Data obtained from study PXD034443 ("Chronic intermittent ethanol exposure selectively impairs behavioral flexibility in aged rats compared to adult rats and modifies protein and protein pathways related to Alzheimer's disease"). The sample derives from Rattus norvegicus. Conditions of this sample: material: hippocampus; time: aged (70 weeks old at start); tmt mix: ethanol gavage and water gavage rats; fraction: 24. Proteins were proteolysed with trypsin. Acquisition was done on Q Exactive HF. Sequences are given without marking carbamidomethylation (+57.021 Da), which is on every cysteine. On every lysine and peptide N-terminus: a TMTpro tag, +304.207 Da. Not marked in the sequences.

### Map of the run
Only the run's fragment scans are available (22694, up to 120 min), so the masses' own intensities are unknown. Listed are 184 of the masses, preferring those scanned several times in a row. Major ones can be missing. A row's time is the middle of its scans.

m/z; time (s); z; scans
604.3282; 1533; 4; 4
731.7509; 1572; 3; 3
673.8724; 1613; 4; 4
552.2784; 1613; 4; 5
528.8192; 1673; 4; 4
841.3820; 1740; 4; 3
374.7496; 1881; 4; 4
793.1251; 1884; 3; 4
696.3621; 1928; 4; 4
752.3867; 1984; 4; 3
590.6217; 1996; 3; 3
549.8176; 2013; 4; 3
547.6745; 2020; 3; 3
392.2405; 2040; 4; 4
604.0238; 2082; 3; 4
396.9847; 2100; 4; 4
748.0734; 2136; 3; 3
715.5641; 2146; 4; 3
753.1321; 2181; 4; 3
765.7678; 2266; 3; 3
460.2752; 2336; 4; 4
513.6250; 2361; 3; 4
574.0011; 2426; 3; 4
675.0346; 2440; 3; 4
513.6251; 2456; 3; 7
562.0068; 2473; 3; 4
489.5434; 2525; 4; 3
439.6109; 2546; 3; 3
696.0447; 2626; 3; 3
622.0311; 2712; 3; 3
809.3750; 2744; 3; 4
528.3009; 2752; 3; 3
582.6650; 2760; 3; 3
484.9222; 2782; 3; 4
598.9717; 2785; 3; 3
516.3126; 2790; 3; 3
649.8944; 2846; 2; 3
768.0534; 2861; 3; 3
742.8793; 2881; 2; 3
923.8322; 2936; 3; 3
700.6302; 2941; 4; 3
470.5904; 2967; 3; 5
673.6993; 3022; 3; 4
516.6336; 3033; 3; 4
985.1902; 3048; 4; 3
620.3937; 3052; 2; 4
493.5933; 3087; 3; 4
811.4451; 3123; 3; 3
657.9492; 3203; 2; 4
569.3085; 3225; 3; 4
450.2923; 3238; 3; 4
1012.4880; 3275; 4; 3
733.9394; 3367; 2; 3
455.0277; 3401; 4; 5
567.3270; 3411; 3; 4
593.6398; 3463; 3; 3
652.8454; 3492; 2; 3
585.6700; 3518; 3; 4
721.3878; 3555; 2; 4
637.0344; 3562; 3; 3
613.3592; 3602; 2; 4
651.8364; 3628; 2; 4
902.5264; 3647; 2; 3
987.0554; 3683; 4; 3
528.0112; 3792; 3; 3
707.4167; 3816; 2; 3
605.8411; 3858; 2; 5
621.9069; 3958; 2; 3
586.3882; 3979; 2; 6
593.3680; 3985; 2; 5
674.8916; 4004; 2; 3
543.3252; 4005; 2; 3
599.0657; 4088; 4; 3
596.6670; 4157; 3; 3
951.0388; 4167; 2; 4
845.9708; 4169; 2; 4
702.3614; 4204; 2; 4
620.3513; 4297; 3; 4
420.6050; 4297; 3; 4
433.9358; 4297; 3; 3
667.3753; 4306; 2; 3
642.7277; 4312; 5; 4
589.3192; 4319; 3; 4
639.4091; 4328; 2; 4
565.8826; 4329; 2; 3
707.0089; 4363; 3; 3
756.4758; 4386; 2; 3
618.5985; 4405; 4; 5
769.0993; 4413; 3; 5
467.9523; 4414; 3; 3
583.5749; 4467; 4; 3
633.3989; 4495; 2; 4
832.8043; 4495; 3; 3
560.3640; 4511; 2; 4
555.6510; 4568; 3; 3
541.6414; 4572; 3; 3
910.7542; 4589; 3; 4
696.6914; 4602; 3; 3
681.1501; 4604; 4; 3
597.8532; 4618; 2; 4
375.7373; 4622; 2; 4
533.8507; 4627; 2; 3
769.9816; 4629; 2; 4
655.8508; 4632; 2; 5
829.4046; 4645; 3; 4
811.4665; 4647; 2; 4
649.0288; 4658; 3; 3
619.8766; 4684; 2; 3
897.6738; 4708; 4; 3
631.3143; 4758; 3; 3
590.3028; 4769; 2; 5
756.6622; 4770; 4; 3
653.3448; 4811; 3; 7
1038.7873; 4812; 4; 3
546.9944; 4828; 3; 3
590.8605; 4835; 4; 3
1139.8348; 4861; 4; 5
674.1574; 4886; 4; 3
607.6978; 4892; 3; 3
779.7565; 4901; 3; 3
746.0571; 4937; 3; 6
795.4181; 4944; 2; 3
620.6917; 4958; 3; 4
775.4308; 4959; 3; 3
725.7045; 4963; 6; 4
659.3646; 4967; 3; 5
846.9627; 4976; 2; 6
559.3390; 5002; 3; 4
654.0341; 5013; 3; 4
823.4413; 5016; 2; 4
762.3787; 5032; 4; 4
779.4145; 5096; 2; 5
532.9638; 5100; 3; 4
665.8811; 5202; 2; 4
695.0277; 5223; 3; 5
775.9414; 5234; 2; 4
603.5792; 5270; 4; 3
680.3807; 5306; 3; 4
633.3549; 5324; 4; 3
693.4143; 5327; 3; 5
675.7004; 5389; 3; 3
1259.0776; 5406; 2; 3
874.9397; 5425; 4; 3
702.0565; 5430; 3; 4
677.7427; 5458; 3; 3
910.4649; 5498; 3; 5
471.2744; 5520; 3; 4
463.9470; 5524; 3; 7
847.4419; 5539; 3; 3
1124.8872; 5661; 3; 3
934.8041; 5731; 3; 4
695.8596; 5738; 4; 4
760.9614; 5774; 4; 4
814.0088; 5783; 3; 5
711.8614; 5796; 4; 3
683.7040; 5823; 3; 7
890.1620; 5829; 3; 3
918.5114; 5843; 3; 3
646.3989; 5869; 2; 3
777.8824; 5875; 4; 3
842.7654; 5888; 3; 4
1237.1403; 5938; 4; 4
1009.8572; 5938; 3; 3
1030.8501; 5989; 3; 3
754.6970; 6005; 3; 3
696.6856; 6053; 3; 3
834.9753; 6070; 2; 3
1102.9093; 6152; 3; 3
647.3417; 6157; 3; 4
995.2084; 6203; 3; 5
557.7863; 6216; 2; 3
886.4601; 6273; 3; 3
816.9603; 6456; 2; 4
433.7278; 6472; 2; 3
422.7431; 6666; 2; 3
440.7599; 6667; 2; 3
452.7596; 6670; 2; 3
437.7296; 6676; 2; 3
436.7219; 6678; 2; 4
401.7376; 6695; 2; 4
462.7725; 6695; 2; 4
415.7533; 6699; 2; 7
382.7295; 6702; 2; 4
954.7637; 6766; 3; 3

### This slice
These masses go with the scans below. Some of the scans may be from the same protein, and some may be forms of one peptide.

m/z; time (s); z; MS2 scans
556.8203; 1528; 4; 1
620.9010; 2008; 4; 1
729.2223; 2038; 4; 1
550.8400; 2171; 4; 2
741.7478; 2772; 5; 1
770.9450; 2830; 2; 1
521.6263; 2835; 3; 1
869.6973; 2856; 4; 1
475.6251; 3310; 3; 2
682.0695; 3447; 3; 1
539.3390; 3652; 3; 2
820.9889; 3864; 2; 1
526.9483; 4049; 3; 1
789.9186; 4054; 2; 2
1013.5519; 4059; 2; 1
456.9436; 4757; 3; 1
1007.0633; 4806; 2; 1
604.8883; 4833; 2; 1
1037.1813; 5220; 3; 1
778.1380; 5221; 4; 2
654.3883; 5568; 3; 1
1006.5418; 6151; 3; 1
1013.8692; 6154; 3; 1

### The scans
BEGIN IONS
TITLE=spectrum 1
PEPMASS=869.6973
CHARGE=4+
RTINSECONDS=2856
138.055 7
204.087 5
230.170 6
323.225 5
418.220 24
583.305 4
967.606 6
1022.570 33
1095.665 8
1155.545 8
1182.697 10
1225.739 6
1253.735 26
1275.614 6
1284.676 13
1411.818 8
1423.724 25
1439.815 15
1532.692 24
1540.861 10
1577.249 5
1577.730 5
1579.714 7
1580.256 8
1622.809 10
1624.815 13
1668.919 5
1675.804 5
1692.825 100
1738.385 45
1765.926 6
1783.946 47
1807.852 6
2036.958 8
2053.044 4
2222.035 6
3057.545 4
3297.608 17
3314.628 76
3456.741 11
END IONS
Identified fragments:
  418.220 y(3)
  1022.570 y(6)
  1423.724 y(10)
  1692.825 y(13)
  1807.852 y(14)
  2036.958 y(16)
  967.606 b(3)
  1095.665 b(4)
  1182.697 b(5)
  1253.735 b(6)
  1439.815 b(7)
  1540.861 b(8)
  1668.919 b(9)
  1783.946 b(10)
  2053.044 b(13)
  1622.809 b(21)++
  1675.804 y(13)-NH3
  1765.926 b(10)-H2O
  1225.739 a(6)
  1411.818 a(7)
  1738.385 precursor++
Top hit: KTEQSAWTQDPGDTNAN[Deamidated]GKDWGR
Posterior probability: 95%
Alternatives: nothing close

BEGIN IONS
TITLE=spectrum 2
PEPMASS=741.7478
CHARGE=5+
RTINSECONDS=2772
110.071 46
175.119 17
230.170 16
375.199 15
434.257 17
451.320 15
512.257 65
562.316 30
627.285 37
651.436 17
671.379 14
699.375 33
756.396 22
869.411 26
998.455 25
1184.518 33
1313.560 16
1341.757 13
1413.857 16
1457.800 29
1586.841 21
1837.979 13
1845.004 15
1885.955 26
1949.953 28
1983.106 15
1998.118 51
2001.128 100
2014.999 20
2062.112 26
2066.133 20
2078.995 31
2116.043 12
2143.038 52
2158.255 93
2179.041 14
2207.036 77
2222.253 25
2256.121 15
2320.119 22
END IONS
Identified fragments:
  175.119 y(1)
  375.199 y(3)
  512.257 y(4)
  627.285 y(5)
  869.411 y(7)
  998.455 y(8)
  1184.518 y(10)
  1313.560 y(11)
  434.257 b(1)
  562.316 b(3)
  699.375 b(4)
  756.396 b(5)
  1457.800 b(9)
  1586.841 b(10)
  1949.953 b(13)
  2078.995 b(14)
  1885.955 b(13)-CH4SO
  2014.999 b(14)-CH4SO
  671.379 a(4)
  110.071 imm(H)
Top hit: EAGHGPGKDEM[Oxidation]TDEELAEGEEEIDHAER
Posterior probability: 99%
Alternatives: nothing close

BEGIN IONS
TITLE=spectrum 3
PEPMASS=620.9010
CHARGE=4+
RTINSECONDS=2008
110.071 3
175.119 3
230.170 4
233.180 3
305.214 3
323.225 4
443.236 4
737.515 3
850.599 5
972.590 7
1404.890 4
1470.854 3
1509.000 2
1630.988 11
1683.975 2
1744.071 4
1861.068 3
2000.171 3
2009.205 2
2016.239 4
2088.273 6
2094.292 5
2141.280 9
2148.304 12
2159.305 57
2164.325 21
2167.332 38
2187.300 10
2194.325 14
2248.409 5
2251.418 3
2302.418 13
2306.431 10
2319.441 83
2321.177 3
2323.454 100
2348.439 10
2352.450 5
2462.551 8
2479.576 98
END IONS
Identified fragments:
  175.119 y(1)
  443.236 y(4)
  972.590 y(6)
  1404.890 y(7)
  1630.988 y(9)
  1744.071 y(10)
  737.515 b(1)
  850.599 b(2)
  1509.000 b(5)
  305.214 intact tag
Top hit: KLPEKPKPNGR
Posterior probability: 90%
Alternatives: nothing close

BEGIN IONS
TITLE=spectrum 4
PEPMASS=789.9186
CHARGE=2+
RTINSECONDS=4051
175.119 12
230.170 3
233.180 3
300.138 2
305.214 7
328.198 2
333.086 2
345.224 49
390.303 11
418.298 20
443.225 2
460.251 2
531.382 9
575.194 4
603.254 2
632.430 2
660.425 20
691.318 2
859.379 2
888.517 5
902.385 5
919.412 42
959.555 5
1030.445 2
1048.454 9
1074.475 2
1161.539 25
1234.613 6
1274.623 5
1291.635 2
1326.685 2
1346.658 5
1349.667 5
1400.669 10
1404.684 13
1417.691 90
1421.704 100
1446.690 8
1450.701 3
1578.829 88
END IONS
Identified fragments:
  175.119 y(1)
  345.224 y(3)
  460.251 y(4)
  691.318 y(6)
  919.412 y(8)
  1048.454 y(9)
  1161.539 y(10)
  418.298 b(1)
  531.382 b(2)
  660.425 b(3)
  888.517 b(5)
  959.555 b(6)
  1234.613 b(8)
  1291.635 b(9)
  328.198 y(3)-NH3
  443.225 y(4)-NH3
  603.254 y(5)-NH3
  902.385 y(8)-NH3
  1030.445 y(9)-H2O
  390.303 a(1)
  632.430 a(3)
  1578.829 precursor
  300.138 internal PMA
  333.086 internal CDG
  575.194 internal PMACD
  305.214 intact tag
Top hit: IIEPMACDGLR
Posterior probability: 99%
Alternatives: nothing close

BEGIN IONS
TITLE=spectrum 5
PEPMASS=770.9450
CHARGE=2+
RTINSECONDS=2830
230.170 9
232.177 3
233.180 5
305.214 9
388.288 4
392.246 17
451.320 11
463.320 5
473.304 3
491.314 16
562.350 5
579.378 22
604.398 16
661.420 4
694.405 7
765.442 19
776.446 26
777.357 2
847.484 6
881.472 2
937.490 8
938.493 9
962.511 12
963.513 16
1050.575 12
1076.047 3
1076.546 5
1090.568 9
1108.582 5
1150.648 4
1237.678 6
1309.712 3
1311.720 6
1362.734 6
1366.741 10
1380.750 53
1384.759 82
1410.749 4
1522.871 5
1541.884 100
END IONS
Identified fragments:
  451.320 y(1)
  579.378 y(2)
  694.405 y(3)
  765.442 y(4)
  937.490 y(6)
  1050.575 y(7)
  392.246 b(1)
  491.314 b(2)
  604.398 b(3)
  661.420 b(4)
  776.446 b(5)
  847.484 b(6)
  962.511 b(7)
  1090.568 b(8)
  562.350 y(2)-NH3
  473.304 b(2)-H2O
  463.320 a(2)
  305.214 intact tag
  938.493 y(6) 13C
Top hit: SVLGDADQK
Posterior probability: 99%
Alternatives: nothing close

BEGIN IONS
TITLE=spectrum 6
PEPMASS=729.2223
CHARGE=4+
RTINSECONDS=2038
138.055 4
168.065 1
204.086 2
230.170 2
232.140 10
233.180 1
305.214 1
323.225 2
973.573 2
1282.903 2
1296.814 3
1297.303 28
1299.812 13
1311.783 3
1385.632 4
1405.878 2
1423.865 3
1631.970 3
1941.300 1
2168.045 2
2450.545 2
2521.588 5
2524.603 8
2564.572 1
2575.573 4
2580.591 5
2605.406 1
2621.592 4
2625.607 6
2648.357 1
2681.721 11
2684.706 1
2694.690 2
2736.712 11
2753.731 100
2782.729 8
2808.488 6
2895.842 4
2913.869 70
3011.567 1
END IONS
Identified fragments:
  232.140 y(2)
  973.573 y(6)
  1405.878 y(7)
  1631.970 y(9)
  1282.903 b(3)
  1941.300 b(6)
  2913.869 precursor
  305.214 intact tag
Top hit: KKLPEKPKPN[Deamidated]GR
Posterior probability: 70%
Alternatives: another sequence or form (30%)

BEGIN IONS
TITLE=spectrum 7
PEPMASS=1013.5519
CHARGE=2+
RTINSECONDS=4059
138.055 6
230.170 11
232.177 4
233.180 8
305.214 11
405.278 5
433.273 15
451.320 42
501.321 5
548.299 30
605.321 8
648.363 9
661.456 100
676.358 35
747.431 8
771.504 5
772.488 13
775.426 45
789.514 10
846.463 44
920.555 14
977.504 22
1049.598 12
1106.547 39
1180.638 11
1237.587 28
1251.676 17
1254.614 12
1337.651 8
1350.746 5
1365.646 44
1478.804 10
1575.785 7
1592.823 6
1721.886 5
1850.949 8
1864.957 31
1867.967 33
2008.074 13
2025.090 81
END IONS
Identified fragments:
  451.320 y(1)
  661.456 y(3)
  789.514 y(4)
  920.555 y(5)
  1049.598 y(6)
  1180.638 y(7)
  1251.676 y(8)
  1350.746 y(9)
  1478.804 y(11)
  433.273 b(1)
  548.299 b(2)
  605.321 b(3)
  676.358 b(4)
  775.426 b(5)
  846.463 b(6)
  977.504 b(7)
  1106.547 b(8)
  1237.587 b(9)
  1365.646 b(10)
  1575.785 b(12)
  771.504 y(4)-H2O
  772.488 y(4)-NH3
  405.278 a(1)
  648.363 a(4)
  747.431 a(5)
  1337.651 a(10)
  305.214 intact tag
Top hit: QDGAVAMEMQPLK
Posterior probability: 99%
Alternatives: nothing close

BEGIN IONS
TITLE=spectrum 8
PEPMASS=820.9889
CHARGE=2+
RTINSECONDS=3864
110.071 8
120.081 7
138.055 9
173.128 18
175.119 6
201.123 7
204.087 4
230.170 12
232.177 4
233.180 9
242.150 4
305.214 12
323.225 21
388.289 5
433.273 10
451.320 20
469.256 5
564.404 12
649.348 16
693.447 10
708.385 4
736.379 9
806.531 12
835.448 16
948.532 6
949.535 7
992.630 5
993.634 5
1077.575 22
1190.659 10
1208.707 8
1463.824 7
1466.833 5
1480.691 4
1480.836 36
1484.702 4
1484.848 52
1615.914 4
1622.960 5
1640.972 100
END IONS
Identified fragments:
  451.320 y(1)
  564.404 y(2)
  693.447 y(3)
  806.531 y(4)
  992.630 y(6)
  1208.707 y(8)
  433.273 b(1)
  649.348 b(3)
  736.379 b(4)
  835.448 b(5)
  948.532 b(6)
  1077.575 b(7)
  1190.659 b(8)
  708.385 a(4)
  1640.972 precursor
  305.214 intact tag
  949.535 b(6) 13C
  993.634 y(6) 13C
Top hit: QTDSVLELK
Posterior probability: 99%
Alternatives: nothing close

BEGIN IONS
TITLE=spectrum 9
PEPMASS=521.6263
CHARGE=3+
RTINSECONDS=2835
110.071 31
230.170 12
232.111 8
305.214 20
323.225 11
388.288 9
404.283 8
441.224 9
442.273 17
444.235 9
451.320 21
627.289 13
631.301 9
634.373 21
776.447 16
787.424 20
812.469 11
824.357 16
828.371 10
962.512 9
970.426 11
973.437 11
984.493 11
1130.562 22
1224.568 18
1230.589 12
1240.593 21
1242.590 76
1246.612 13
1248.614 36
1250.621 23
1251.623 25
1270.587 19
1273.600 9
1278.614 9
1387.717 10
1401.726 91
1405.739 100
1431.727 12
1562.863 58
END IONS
Identified fragments:
  451.320 y(1)
  787.424 y(4)
  776.447 b(5)
  984.493 b(7)
  1562.863 precursor
  305.214 intact tag
Top hit: SVLGDADQK + a sodium ion in place of a proton (+21.982 Da) (site open)
Posterior probability: 40%
Alternatives: another sequence or form (60%)

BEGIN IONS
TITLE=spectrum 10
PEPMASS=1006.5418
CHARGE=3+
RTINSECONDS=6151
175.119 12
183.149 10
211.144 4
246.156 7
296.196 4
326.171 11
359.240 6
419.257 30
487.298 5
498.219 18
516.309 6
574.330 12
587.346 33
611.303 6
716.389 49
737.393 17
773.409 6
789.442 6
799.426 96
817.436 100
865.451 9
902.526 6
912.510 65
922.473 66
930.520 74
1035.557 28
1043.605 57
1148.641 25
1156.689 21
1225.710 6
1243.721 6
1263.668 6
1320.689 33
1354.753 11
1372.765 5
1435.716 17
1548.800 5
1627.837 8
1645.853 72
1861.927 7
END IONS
Identified fragments:
  175.119 y(1)
  246.156 y(2)
  359.240 y(3)
  487.298 y(4)
  574.330 y(5)
  737.393 y(6)
  865.451 y(7)
  922.473 y(8)
  1035.557 y(9)
  1148.641 y(10)
  1263.668 y(11)
  1320.689 y(12)
  1435.716 y(13)
  1548.800 y(14)
  1645.853 y(15)
  1861.927 y(17)
  419.257 b(1)
  516.309 b(2)
  587.346 b(3)
  716.389 b(4)
  817.436 b(5)
  930.520 b(6)
  1043.605 b(7)
  1156.689 b(8)
  1243.721 b(9)
  1372.765 b(10)
  1627.837 y(15)-H2O
  799.426 b(5)-H2O
  912.510 b(6)-H2O
  1225.710 b(9)-H2O
  1354.753 b(10)-H2O
  789.442 a(5)
  902.526 a(6)
  183.149 internal PL-CO
  211.144 internal PL
  326.171 internal PLD
  498.219 internal PLDGD
  611.303 internal PLDGDL
Top hit: NPAETLLLSEPLDGDLLGQYSQLAR
Posterior probability: 99%
Alternatives: nothing close

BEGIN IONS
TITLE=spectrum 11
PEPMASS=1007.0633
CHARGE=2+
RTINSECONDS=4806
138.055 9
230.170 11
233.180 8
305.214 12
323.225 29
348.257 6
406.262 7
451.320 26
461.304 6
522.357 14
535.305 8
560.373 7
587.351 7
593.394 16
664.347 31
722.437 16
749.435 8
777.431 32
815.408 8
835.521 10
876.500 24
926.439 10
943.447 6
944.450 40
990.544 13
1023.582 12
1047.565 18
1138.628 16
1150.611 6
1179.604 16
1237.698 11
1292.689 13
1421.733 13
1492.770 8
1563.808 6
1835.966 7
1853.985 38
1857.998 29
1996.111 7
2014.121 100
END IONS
Identified fragments:
  451.320 y(1)
  522.357 y(2)
  593.394 y(3)
  722.437 y(4)
  835.521 y(5)
  1023.582 y(7)
  406.262 b(1)
  535.305 b(2)
  664.347 b(3)
  777.431 b(4)
  876.500 b(5)
  990.544 b(6)
  1047.565 b(7)
  749.435 a(4)
  305.214 intact tag
Top hit: TEEIVNGMIEAAK
Posterior probability: 99%
Alternatives: nothing close

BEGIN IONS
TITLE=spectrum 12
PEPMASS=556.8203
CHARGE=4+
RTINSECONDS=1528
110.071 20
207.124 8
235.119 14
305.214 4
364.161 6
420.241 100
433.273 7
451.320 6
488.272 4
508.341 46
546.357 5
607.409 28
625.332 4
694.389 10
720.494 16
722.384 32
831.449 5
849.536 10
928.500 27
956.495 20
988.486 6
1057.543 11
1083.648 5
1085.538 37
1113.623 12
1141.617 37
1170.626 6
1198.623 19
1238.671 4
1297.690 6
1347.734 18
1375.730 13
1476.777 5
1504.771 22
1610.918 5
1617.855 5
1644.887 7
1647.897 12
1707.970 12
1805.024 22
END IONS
Identified fragments:
  451.320 y(1)
  508.341 y(2)
  607.409 y(3)
  720.494 y(4)
  849.536 y(5)
  1083.648 y(7)
  1610.918 y(11)
  1707.970 y(12)
  1805.024 y(13)
  420.241 b(1)
  1141.617 b(7)
  1238.671 b(8)
  1375.730 b(9)
  1504.771 b(10)
  1617.855 b(11)
  1113.623 a(7)
  1347.734 a(9)
  1476.777 a(10)
  207.124 internal PH-CO
  235.119 internal PH
  364.161 internal PHE
  488.272 internal PPHR
  625.332 internal PHRPH
  722.384 internal PPHRPH
  110.071 imm(H)
  305.214 intact tag
Top hit: DPPHRPHPHELVGK
Posterior probability: 99%
Alternatives: nothing close

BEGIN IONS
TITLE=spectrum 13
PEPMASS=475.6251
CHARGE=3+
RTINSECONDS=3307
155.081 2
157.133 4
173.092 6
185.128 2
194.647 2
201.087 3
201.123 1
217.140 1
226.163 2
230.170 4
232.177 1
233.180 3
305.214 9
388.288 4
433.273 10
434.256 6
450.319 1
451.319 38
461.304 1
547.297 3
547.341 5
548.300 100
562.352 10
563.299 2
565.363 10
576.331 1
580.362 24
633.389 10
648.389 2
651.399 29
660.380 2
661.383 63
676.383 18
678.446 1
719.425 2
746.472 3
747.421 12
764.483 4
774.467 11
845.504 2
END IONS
Identified fragments:
  451.319 y(1)
  226.163 y(1)++
  580.362 y(2)
  651.399 y(3)
  764.483 y(4)
  433.273 b(1)
  548.300 b(2)
  661.383 b(3)
  774.467 b(4)
  845.504 b(5)
  562.352 y(2)-H2O
  746.472 y(4)-H2O
  633.389 a(3)
  157.133 internal LA-CO
  173.092 internal AE-CO
  185.128 internal LA
  201.087 internal AE
  305.214 intact tag
Top hit: QDLLAEK
Posterior probability: 95%
Alternatives: nothing close

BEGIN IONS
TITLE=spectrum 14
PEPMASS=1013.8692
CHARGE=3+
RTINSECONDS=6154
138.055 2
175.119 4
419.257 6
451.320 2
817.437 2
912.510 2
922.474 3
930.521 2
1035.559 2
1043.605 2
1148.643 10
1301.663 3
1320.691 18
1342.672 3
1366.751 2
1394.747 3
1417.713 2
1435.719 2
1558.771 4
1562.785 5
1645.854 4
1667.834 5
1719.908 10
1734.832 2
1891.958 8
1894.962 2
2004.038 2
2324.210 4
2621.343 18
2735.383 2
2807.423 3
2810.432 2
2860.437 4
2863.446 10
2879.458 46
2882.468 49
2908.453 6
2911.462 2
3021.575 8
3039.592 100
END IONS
Relative to scan 10, the neutral mass is about 21.98 Da heavier. Recurring here: scan 10's b(7), y(1), y(8), y(9), y(10), y(12), y(13) and y(15). Shifted by that mass: that scan's b(10) to 1394.747.
Identified fragments:
  175.119 y(1)
  922.474 y(8)
  1035.559 y(9)
  1148.643 y(10)
  1320.691 y(12)
  1435.719 y(13)
  1645.854 y(15)
  2324.210 y(21)
  2621.343 y(24)
  419.257 b(1)
  817.437 b(5)
  930.521 b(6)
  1043.605 b(7)
  1394.747 b(10)
  1719.908 b(13)
  1891.958 b(15)
  1417.713 y(13)-H2O
  912.510 b(6)-H2O
  1366.751 a(10)
  3039.592 precursor
Top hit: NPAETLLLSEPLDGDLLGQYSQLAR plus a sodium ion in place of a proton (+21.982 Da), site not determined
Posterior probability: 90%
Alternatives: nothing close

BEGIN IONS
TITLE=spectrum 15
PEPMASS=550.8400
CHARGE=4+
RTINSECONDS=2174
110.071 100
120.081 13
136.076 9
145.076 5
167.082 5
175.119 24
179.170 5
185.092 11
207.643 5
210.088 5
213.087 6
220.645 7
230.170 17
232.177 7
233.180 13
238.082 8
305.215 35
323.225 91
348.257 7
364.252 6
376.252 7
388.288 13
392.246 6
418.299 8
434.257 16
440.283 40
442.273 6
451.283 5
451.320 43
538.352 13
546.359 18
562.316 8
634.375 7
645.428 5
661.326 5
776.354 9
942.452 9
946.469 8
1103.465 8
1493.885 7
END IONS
Identified fragments: no assignments
Top hit: no peptide assigned

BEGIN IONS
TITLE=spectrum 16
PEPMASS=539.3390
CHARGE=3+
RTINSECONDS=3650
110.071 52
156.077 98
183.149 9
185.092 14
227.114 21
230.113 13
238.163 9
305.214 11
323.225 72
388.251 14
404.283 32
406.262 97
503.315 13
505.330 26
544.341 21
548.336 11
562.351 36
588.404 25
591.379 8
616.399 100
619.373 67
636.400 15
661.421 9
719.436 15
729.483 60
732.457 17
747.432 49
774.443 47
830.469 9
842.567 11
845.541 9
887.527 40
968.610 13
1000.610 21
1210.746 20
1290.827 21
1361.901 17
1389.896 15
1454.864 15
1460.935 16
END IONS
Identified fragments:
  1000.610 y(6)
  1210.746 y(8)
  406.262 b(1)
  503.315 b(2)
  616.399 b(3)
  562.351 y(2)-H2O
  661.421 y(3)-H2O
  732.457 y(4)-H2O
  845.541 y(5)-H2O
  588.404 a(3)
  110.071 imm(H)
  305.214 intact tag
Top hit: TPLHLAVEK
Posterior probability: 20%
Alternatives: TPLLHAVEK (5%); another sequence or form (75%)
The order of two neighbouring residues is in doubt.

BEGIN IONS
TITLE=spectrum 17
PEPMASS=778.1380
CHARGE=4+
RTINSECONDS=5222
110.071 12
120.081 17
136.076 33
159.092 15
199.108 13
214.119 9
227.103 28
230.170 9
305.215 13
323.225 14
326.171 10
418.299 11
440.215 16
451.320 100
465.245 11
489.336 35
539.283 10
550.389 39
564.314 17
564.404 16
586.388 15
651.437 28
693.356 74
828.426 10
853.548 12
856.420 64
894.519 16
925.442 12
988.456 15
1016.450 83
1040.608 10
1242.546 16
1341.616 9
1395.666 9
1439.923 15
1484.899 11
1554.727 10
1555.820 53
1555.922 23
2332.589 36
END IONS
Identified fragments:
  451.320 y(1)
  550.389 y(2)
  651.437 y(3)
  894.519 y(5)
  1555.820 y(11)
  465.245 b(1)
  564.314 b(2)
  693.356 b(3)
  856.420 b(4)
  1016.450 b(5)
  1242.546 b(7)
  1341.616 b(8)
  1554.727 b(10)
  828.426 a(4)
  988.456 a(5)
  199.108 internal PE-CO
  214.119 internal VN
  227.103 internal PE
  326.171 internal PEV
  440.215 internal PEVN
  539.283 internal PEVNV
  136.076 imm(Y)
  159.092 imm(W)
  305.215 intact tag
Top hit: CVEYCPEVNVMVTGSWDQTVK
Posterior probability: 99%
Alternatives: nothing close

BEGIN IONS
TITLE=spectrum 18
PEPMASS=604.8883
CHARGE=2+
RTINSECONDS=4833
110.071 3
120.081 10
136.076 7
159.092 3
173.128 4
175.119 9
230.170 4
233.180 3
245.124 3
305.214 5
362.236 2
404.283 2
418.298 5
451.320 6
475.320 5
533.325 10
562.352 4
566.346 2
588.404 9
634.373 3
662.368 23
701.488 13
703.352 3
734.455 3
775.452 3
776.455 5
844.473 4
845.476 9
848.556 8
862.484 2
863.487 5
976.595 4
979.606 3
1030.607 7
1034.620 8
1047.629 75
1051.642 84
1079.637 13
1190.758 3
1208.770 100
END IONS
Identified fragments:
  175.119 y(1)
  734.455 y(6)
  362.236 b(1)
  475.320 b(2)
  588.404 b(3)
  701.488 b(4)
  848.556 b(5)
  245.124 y(2)-NH3
  1208.770 precursor
  120.081 imm(F)
  305.214 intact tag
Top hit: GIILFVSR
Posterior probability: 75%
Alternatives: GLLLFVSR (15%)
The I/L forms fit the peaks equally well.

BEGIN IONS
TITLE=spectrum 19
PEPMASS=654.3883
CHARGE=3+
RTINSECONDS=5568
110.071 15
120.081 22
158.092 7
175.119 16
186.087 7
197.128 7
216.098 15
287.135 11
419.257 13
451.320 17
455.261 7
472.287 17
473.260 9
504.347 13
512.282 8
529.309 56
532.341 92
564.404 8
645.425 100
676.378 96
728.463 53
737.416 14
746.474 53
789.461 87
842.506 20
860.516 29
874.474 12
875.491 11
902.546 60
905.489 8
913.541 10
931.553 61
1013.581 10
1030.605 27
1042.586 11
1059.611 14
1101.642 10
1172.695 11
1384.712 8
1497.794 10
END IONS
Identified fragments:
  175.119 y(1)
  472.287 y(4)
  529.309 y(5)
  676.378 y(6)
  789.461 y(7)
  902.546 y(8)
  1030.605 y(9)
  1101.642 y(10)
  419.257 b(2)
  532.341 b(3)
  645.425 b(4)
  746.474 b(5)
  860.516 b(6)
  931.553 b(7)
  1059.611 b(8)
  1172.695 b(9)
  158.092 y(1)-NH3
  455.261 y(4)-NH3
  512.282 y(5)-NH3
  1013.581 y(9)-NH3
  728.463 b(5)-H2O
  842.506 b(6)-H2O
  913.541 b(7)-H2O
  1042.586 b(8)-NH3
  504.347 a(3)
  186.087 internal NA
  216.098 internal TN
  287.135 internal TNA
  120.081 imm(F)
Top hit: GGLLTNAQLLFGPTVR
Posterior probability: 99%
Alternatives: nothing close

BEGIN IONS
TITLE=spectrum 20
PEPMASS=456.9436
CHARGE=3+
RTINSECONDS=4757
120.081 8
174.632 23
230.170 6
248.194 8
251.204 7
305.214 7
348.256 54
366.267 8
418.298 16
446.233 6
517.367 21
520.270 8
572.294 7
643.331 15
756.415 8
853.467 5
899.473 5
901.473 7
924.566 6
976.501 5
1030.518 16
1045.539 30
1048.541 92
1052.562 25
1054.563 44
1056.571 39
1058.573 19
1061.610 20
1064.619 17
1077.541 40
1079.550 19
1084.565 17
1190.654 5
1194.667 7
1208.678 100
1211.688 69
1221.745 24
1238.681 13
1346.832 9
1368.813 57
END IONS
Identified fragments: no assignments
Top hit: no reliable match

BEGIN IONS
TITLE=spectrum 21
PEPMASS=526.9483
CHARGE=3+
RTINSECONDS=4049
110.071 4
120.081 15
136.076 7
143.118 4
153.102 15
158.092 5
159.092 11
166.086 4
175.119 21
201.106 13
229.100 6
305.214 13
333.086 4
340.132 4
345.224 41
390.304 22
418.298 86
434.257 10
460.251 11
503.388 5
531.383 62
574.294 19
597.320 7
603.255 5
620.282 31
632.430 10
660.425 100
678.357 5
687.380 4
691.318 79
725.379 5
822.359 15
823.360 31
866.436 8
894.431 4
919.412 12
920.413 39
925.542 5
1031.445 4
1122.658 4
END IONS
The same neutral mass as scan 4, at another charge and at about the same time. Shared peaks include that scan's b(1), b(2), b(3), y(1), y(3), y(4), y(6) and y(8).
Identified fragments:
  175.119 y(1)
  345.224 y(3)
  460.251 y(4)
  620.282 y(5)
  691.318 y(6)
  822.359 y(7)
  919.412 y(8)
  418.298 b(1)
  531.383 b(2)
  660.425 b(3)
  158.092 y(1)-NH3
  603.255 y(5)-NH3
  390.304 a(1)
  503.388 a(2)
  632.430 a(3)
  201.106 internal PM-CO
  229.100 internal PM
  333.086 internal CDG
  305.214 intact tag
Top hit: IIEPMACDGLR
Posterior probability: 99%
Alternatives: nothing close

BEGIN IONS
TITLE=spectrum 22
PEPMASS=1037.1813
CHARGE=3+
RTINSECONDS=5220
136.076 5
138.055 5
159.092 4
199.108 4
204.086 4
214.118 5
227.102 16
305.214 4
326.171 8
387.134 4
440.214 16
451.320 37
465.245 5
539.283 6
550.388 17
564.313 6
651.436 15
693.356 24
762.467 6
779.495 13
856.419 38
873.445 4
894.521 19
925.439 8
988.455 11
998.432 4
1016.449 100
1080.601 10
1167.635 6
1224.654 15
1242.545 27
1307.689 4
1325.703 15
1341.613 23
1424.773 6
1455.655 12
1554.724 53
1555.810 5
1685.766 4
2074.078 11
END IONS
The same neutral mass as scan 17, in a different charge state and at about the same time. Shared peaks include that scan's b(7), b(8), b(10), y(1), y(2), y(3), y(5) and y(11).
Identified fragments:
  451.320 y(1)
  550.388 y(2)
  651.436 y(3)
  779.495 y(4)
  894.521 y(5)
  1080.601 y(6)
  1167.635 y(7)
  1224.654 y(8)
  1325.703 y(9)
  1424.773 y(10)
  1555.810 y(11)
  465.245 b(1)
  564.313 b(2)
  693.356 b(3)
  856.419 b(4)
  1016.449 b(5)
  1242.545 b(7)
  1341.613 b(8)
  1455.655 b(9)
  1554.724 b(10)
  1685.766 b(11)
  762.467 y(4)-NH3
  1307.689 y(9)-H2O
  998.432 b(5)-H2O
  988.455 a(5)
  199.108 internal PE-CO
  214.118 internal VN
  227.102 internal PE
  326.171 internal PEV
  387.134 internal CPE
  440.214 internal PEVN
  539.283 internal PEVNV
  136.076 imm(Y)
  159.092 imm(W)
  305.214 intact tag
Top hit: CVEYCPEVNVMVTGSWDQTVK
Posterior probability: 99%
Alternatives: nothing close

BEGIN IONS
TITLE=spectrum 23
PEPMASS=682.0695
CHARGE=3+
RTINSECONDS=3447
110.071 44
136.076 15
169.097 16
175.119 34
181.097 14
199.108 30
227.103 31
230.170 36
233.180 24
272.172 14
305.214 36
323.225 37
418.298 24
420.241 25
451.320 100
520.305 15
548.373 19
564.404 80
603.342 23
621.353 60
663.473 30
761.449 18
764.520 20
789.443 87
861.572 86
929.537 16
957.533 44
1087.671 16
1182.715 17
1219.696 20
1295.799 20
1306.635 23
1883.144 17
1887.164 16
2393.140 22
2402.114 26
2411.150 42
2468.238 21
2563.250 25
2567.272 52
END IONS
Identified fragments:
  451.320 y(1)
  564.404 y(2)
  663.473 y(3)
  764.520 y(4)
  861.572 y(5)
  1087.671 y(7)
  520.305 b(2)
  621.353 b(3)
  789.443 b(5)
  957.533 b(7)
  603.342 b(3)-H2O
  761.449 a(5)
  929.537 a(7)
  169.097 internal PA
  181.097 internal TP-H2O
  199.108 internal TP
  227.103 internal PE
  305.214 intact tag
Top hit: NTTPAPAPEPTVIK
Posterior probability: 99%
Alternatives: nothing close

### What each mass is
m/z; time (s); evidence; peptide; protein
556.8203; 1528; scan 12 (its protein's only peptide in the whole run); DPPHRPHPHELVGK; Rela (rests on one peptide)
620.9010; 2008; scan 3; KLPEKPKPNGR; Mtdh
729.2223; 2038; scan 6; KKLPEKPKPN[Deamidated]GR (uncertain); Mtdh, if the peptide is right
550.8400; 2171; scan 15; unknown; -
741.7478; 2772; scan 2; EAGHGPGKDEM[Oxidation]TDEELAEGEEEIDHAER; Atp2b3
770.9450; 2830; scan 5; SVLGDADQK; Aars1
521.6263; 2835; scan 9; SVLGDADQK, carrying a sodium ion in place of a proton (+21.982 Da) at an undetermined site (only a guess); Aars1, if the peptide is right
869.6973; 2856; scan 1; KTEQSAWTQDPGDTNAN[Deamidated]GKDWGR; Mtdh
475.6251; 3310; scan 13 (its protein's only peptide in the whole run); QDLLAEK; Gnas (rests on one peptide)
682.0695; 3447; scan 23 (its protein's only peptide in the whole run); NTTPAPAPEPTVIK; Nipal4 (rests on one peptide)
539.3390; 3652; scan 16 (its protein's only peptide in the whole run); TPLHLAVEK (only a guess); Ankk1, if the peptide is right (rests on one peptide)
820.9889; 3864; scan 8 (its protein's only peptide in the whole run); QTDSVLELK; Cog3 (rests on one peptide)
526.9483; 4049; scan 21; IIEPMACDGLR; Atp2b3
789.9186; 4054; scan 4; IIEPMACDGLR; Atp2b3
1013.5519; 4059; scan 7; QDGAVAMEMQPLK; Atp2b3
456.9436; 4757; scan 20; unknown; -
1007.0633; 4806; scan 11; TEEIVNGMIEAAK; Aars1
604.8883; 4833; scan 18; GIILFVSR (I or L uncertain); Mrps2
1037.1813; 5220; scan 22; CVEYCPEVNVMVTGSWDQTVK; Aa2-050 (Q7TP72)
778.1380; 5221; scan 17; CVEYCPEVNVMVTGSWDQTVK; Aa2-050 (Q7TP72)
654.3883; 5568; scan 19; GGLLTNAQLLFGPTVR; Mrps2
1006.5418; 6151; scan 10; NPAETLLLSEPLDGDLLGQYSQLAR; Nit1
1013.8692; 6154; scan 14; NPAETLLLSEPLDGDLLGQYSQLAR with a sodium ion in place of a proton (+21.982 Da); the site is not settled; Nit1

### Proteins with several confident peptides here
- Scans 1 and 3: 2 peptides of Protein LYRIC (Mtdh, Q9Z1W6). These scans cover residues 120-130 and 315-337 of its 581 residues. Scan 6 may belong here too.
- Scans 2, 4, 7 and 21: 3 peptides of Plasma membrane calcium-transporting ATPase 3 (Atp2b3, Q64568). These scans cover residues 323-335, 634-644 and 1068-1095 of its 1258 residues.
- Scans 5 and 11: 2 peptides of Alanine--tRNA ligase, cytoplasmic (Aars1, P50475). These scans cover residues 617-625 and 652-664 of its 968 residues. Scan 9 may belong here too.
- Scans 18 and 19: 2 peptides of Mitochondrial ribosomal protein S2 (Mrps2, A0ABK0L579). These scans cover residues 241-248 and 274-289 of its 395 residues.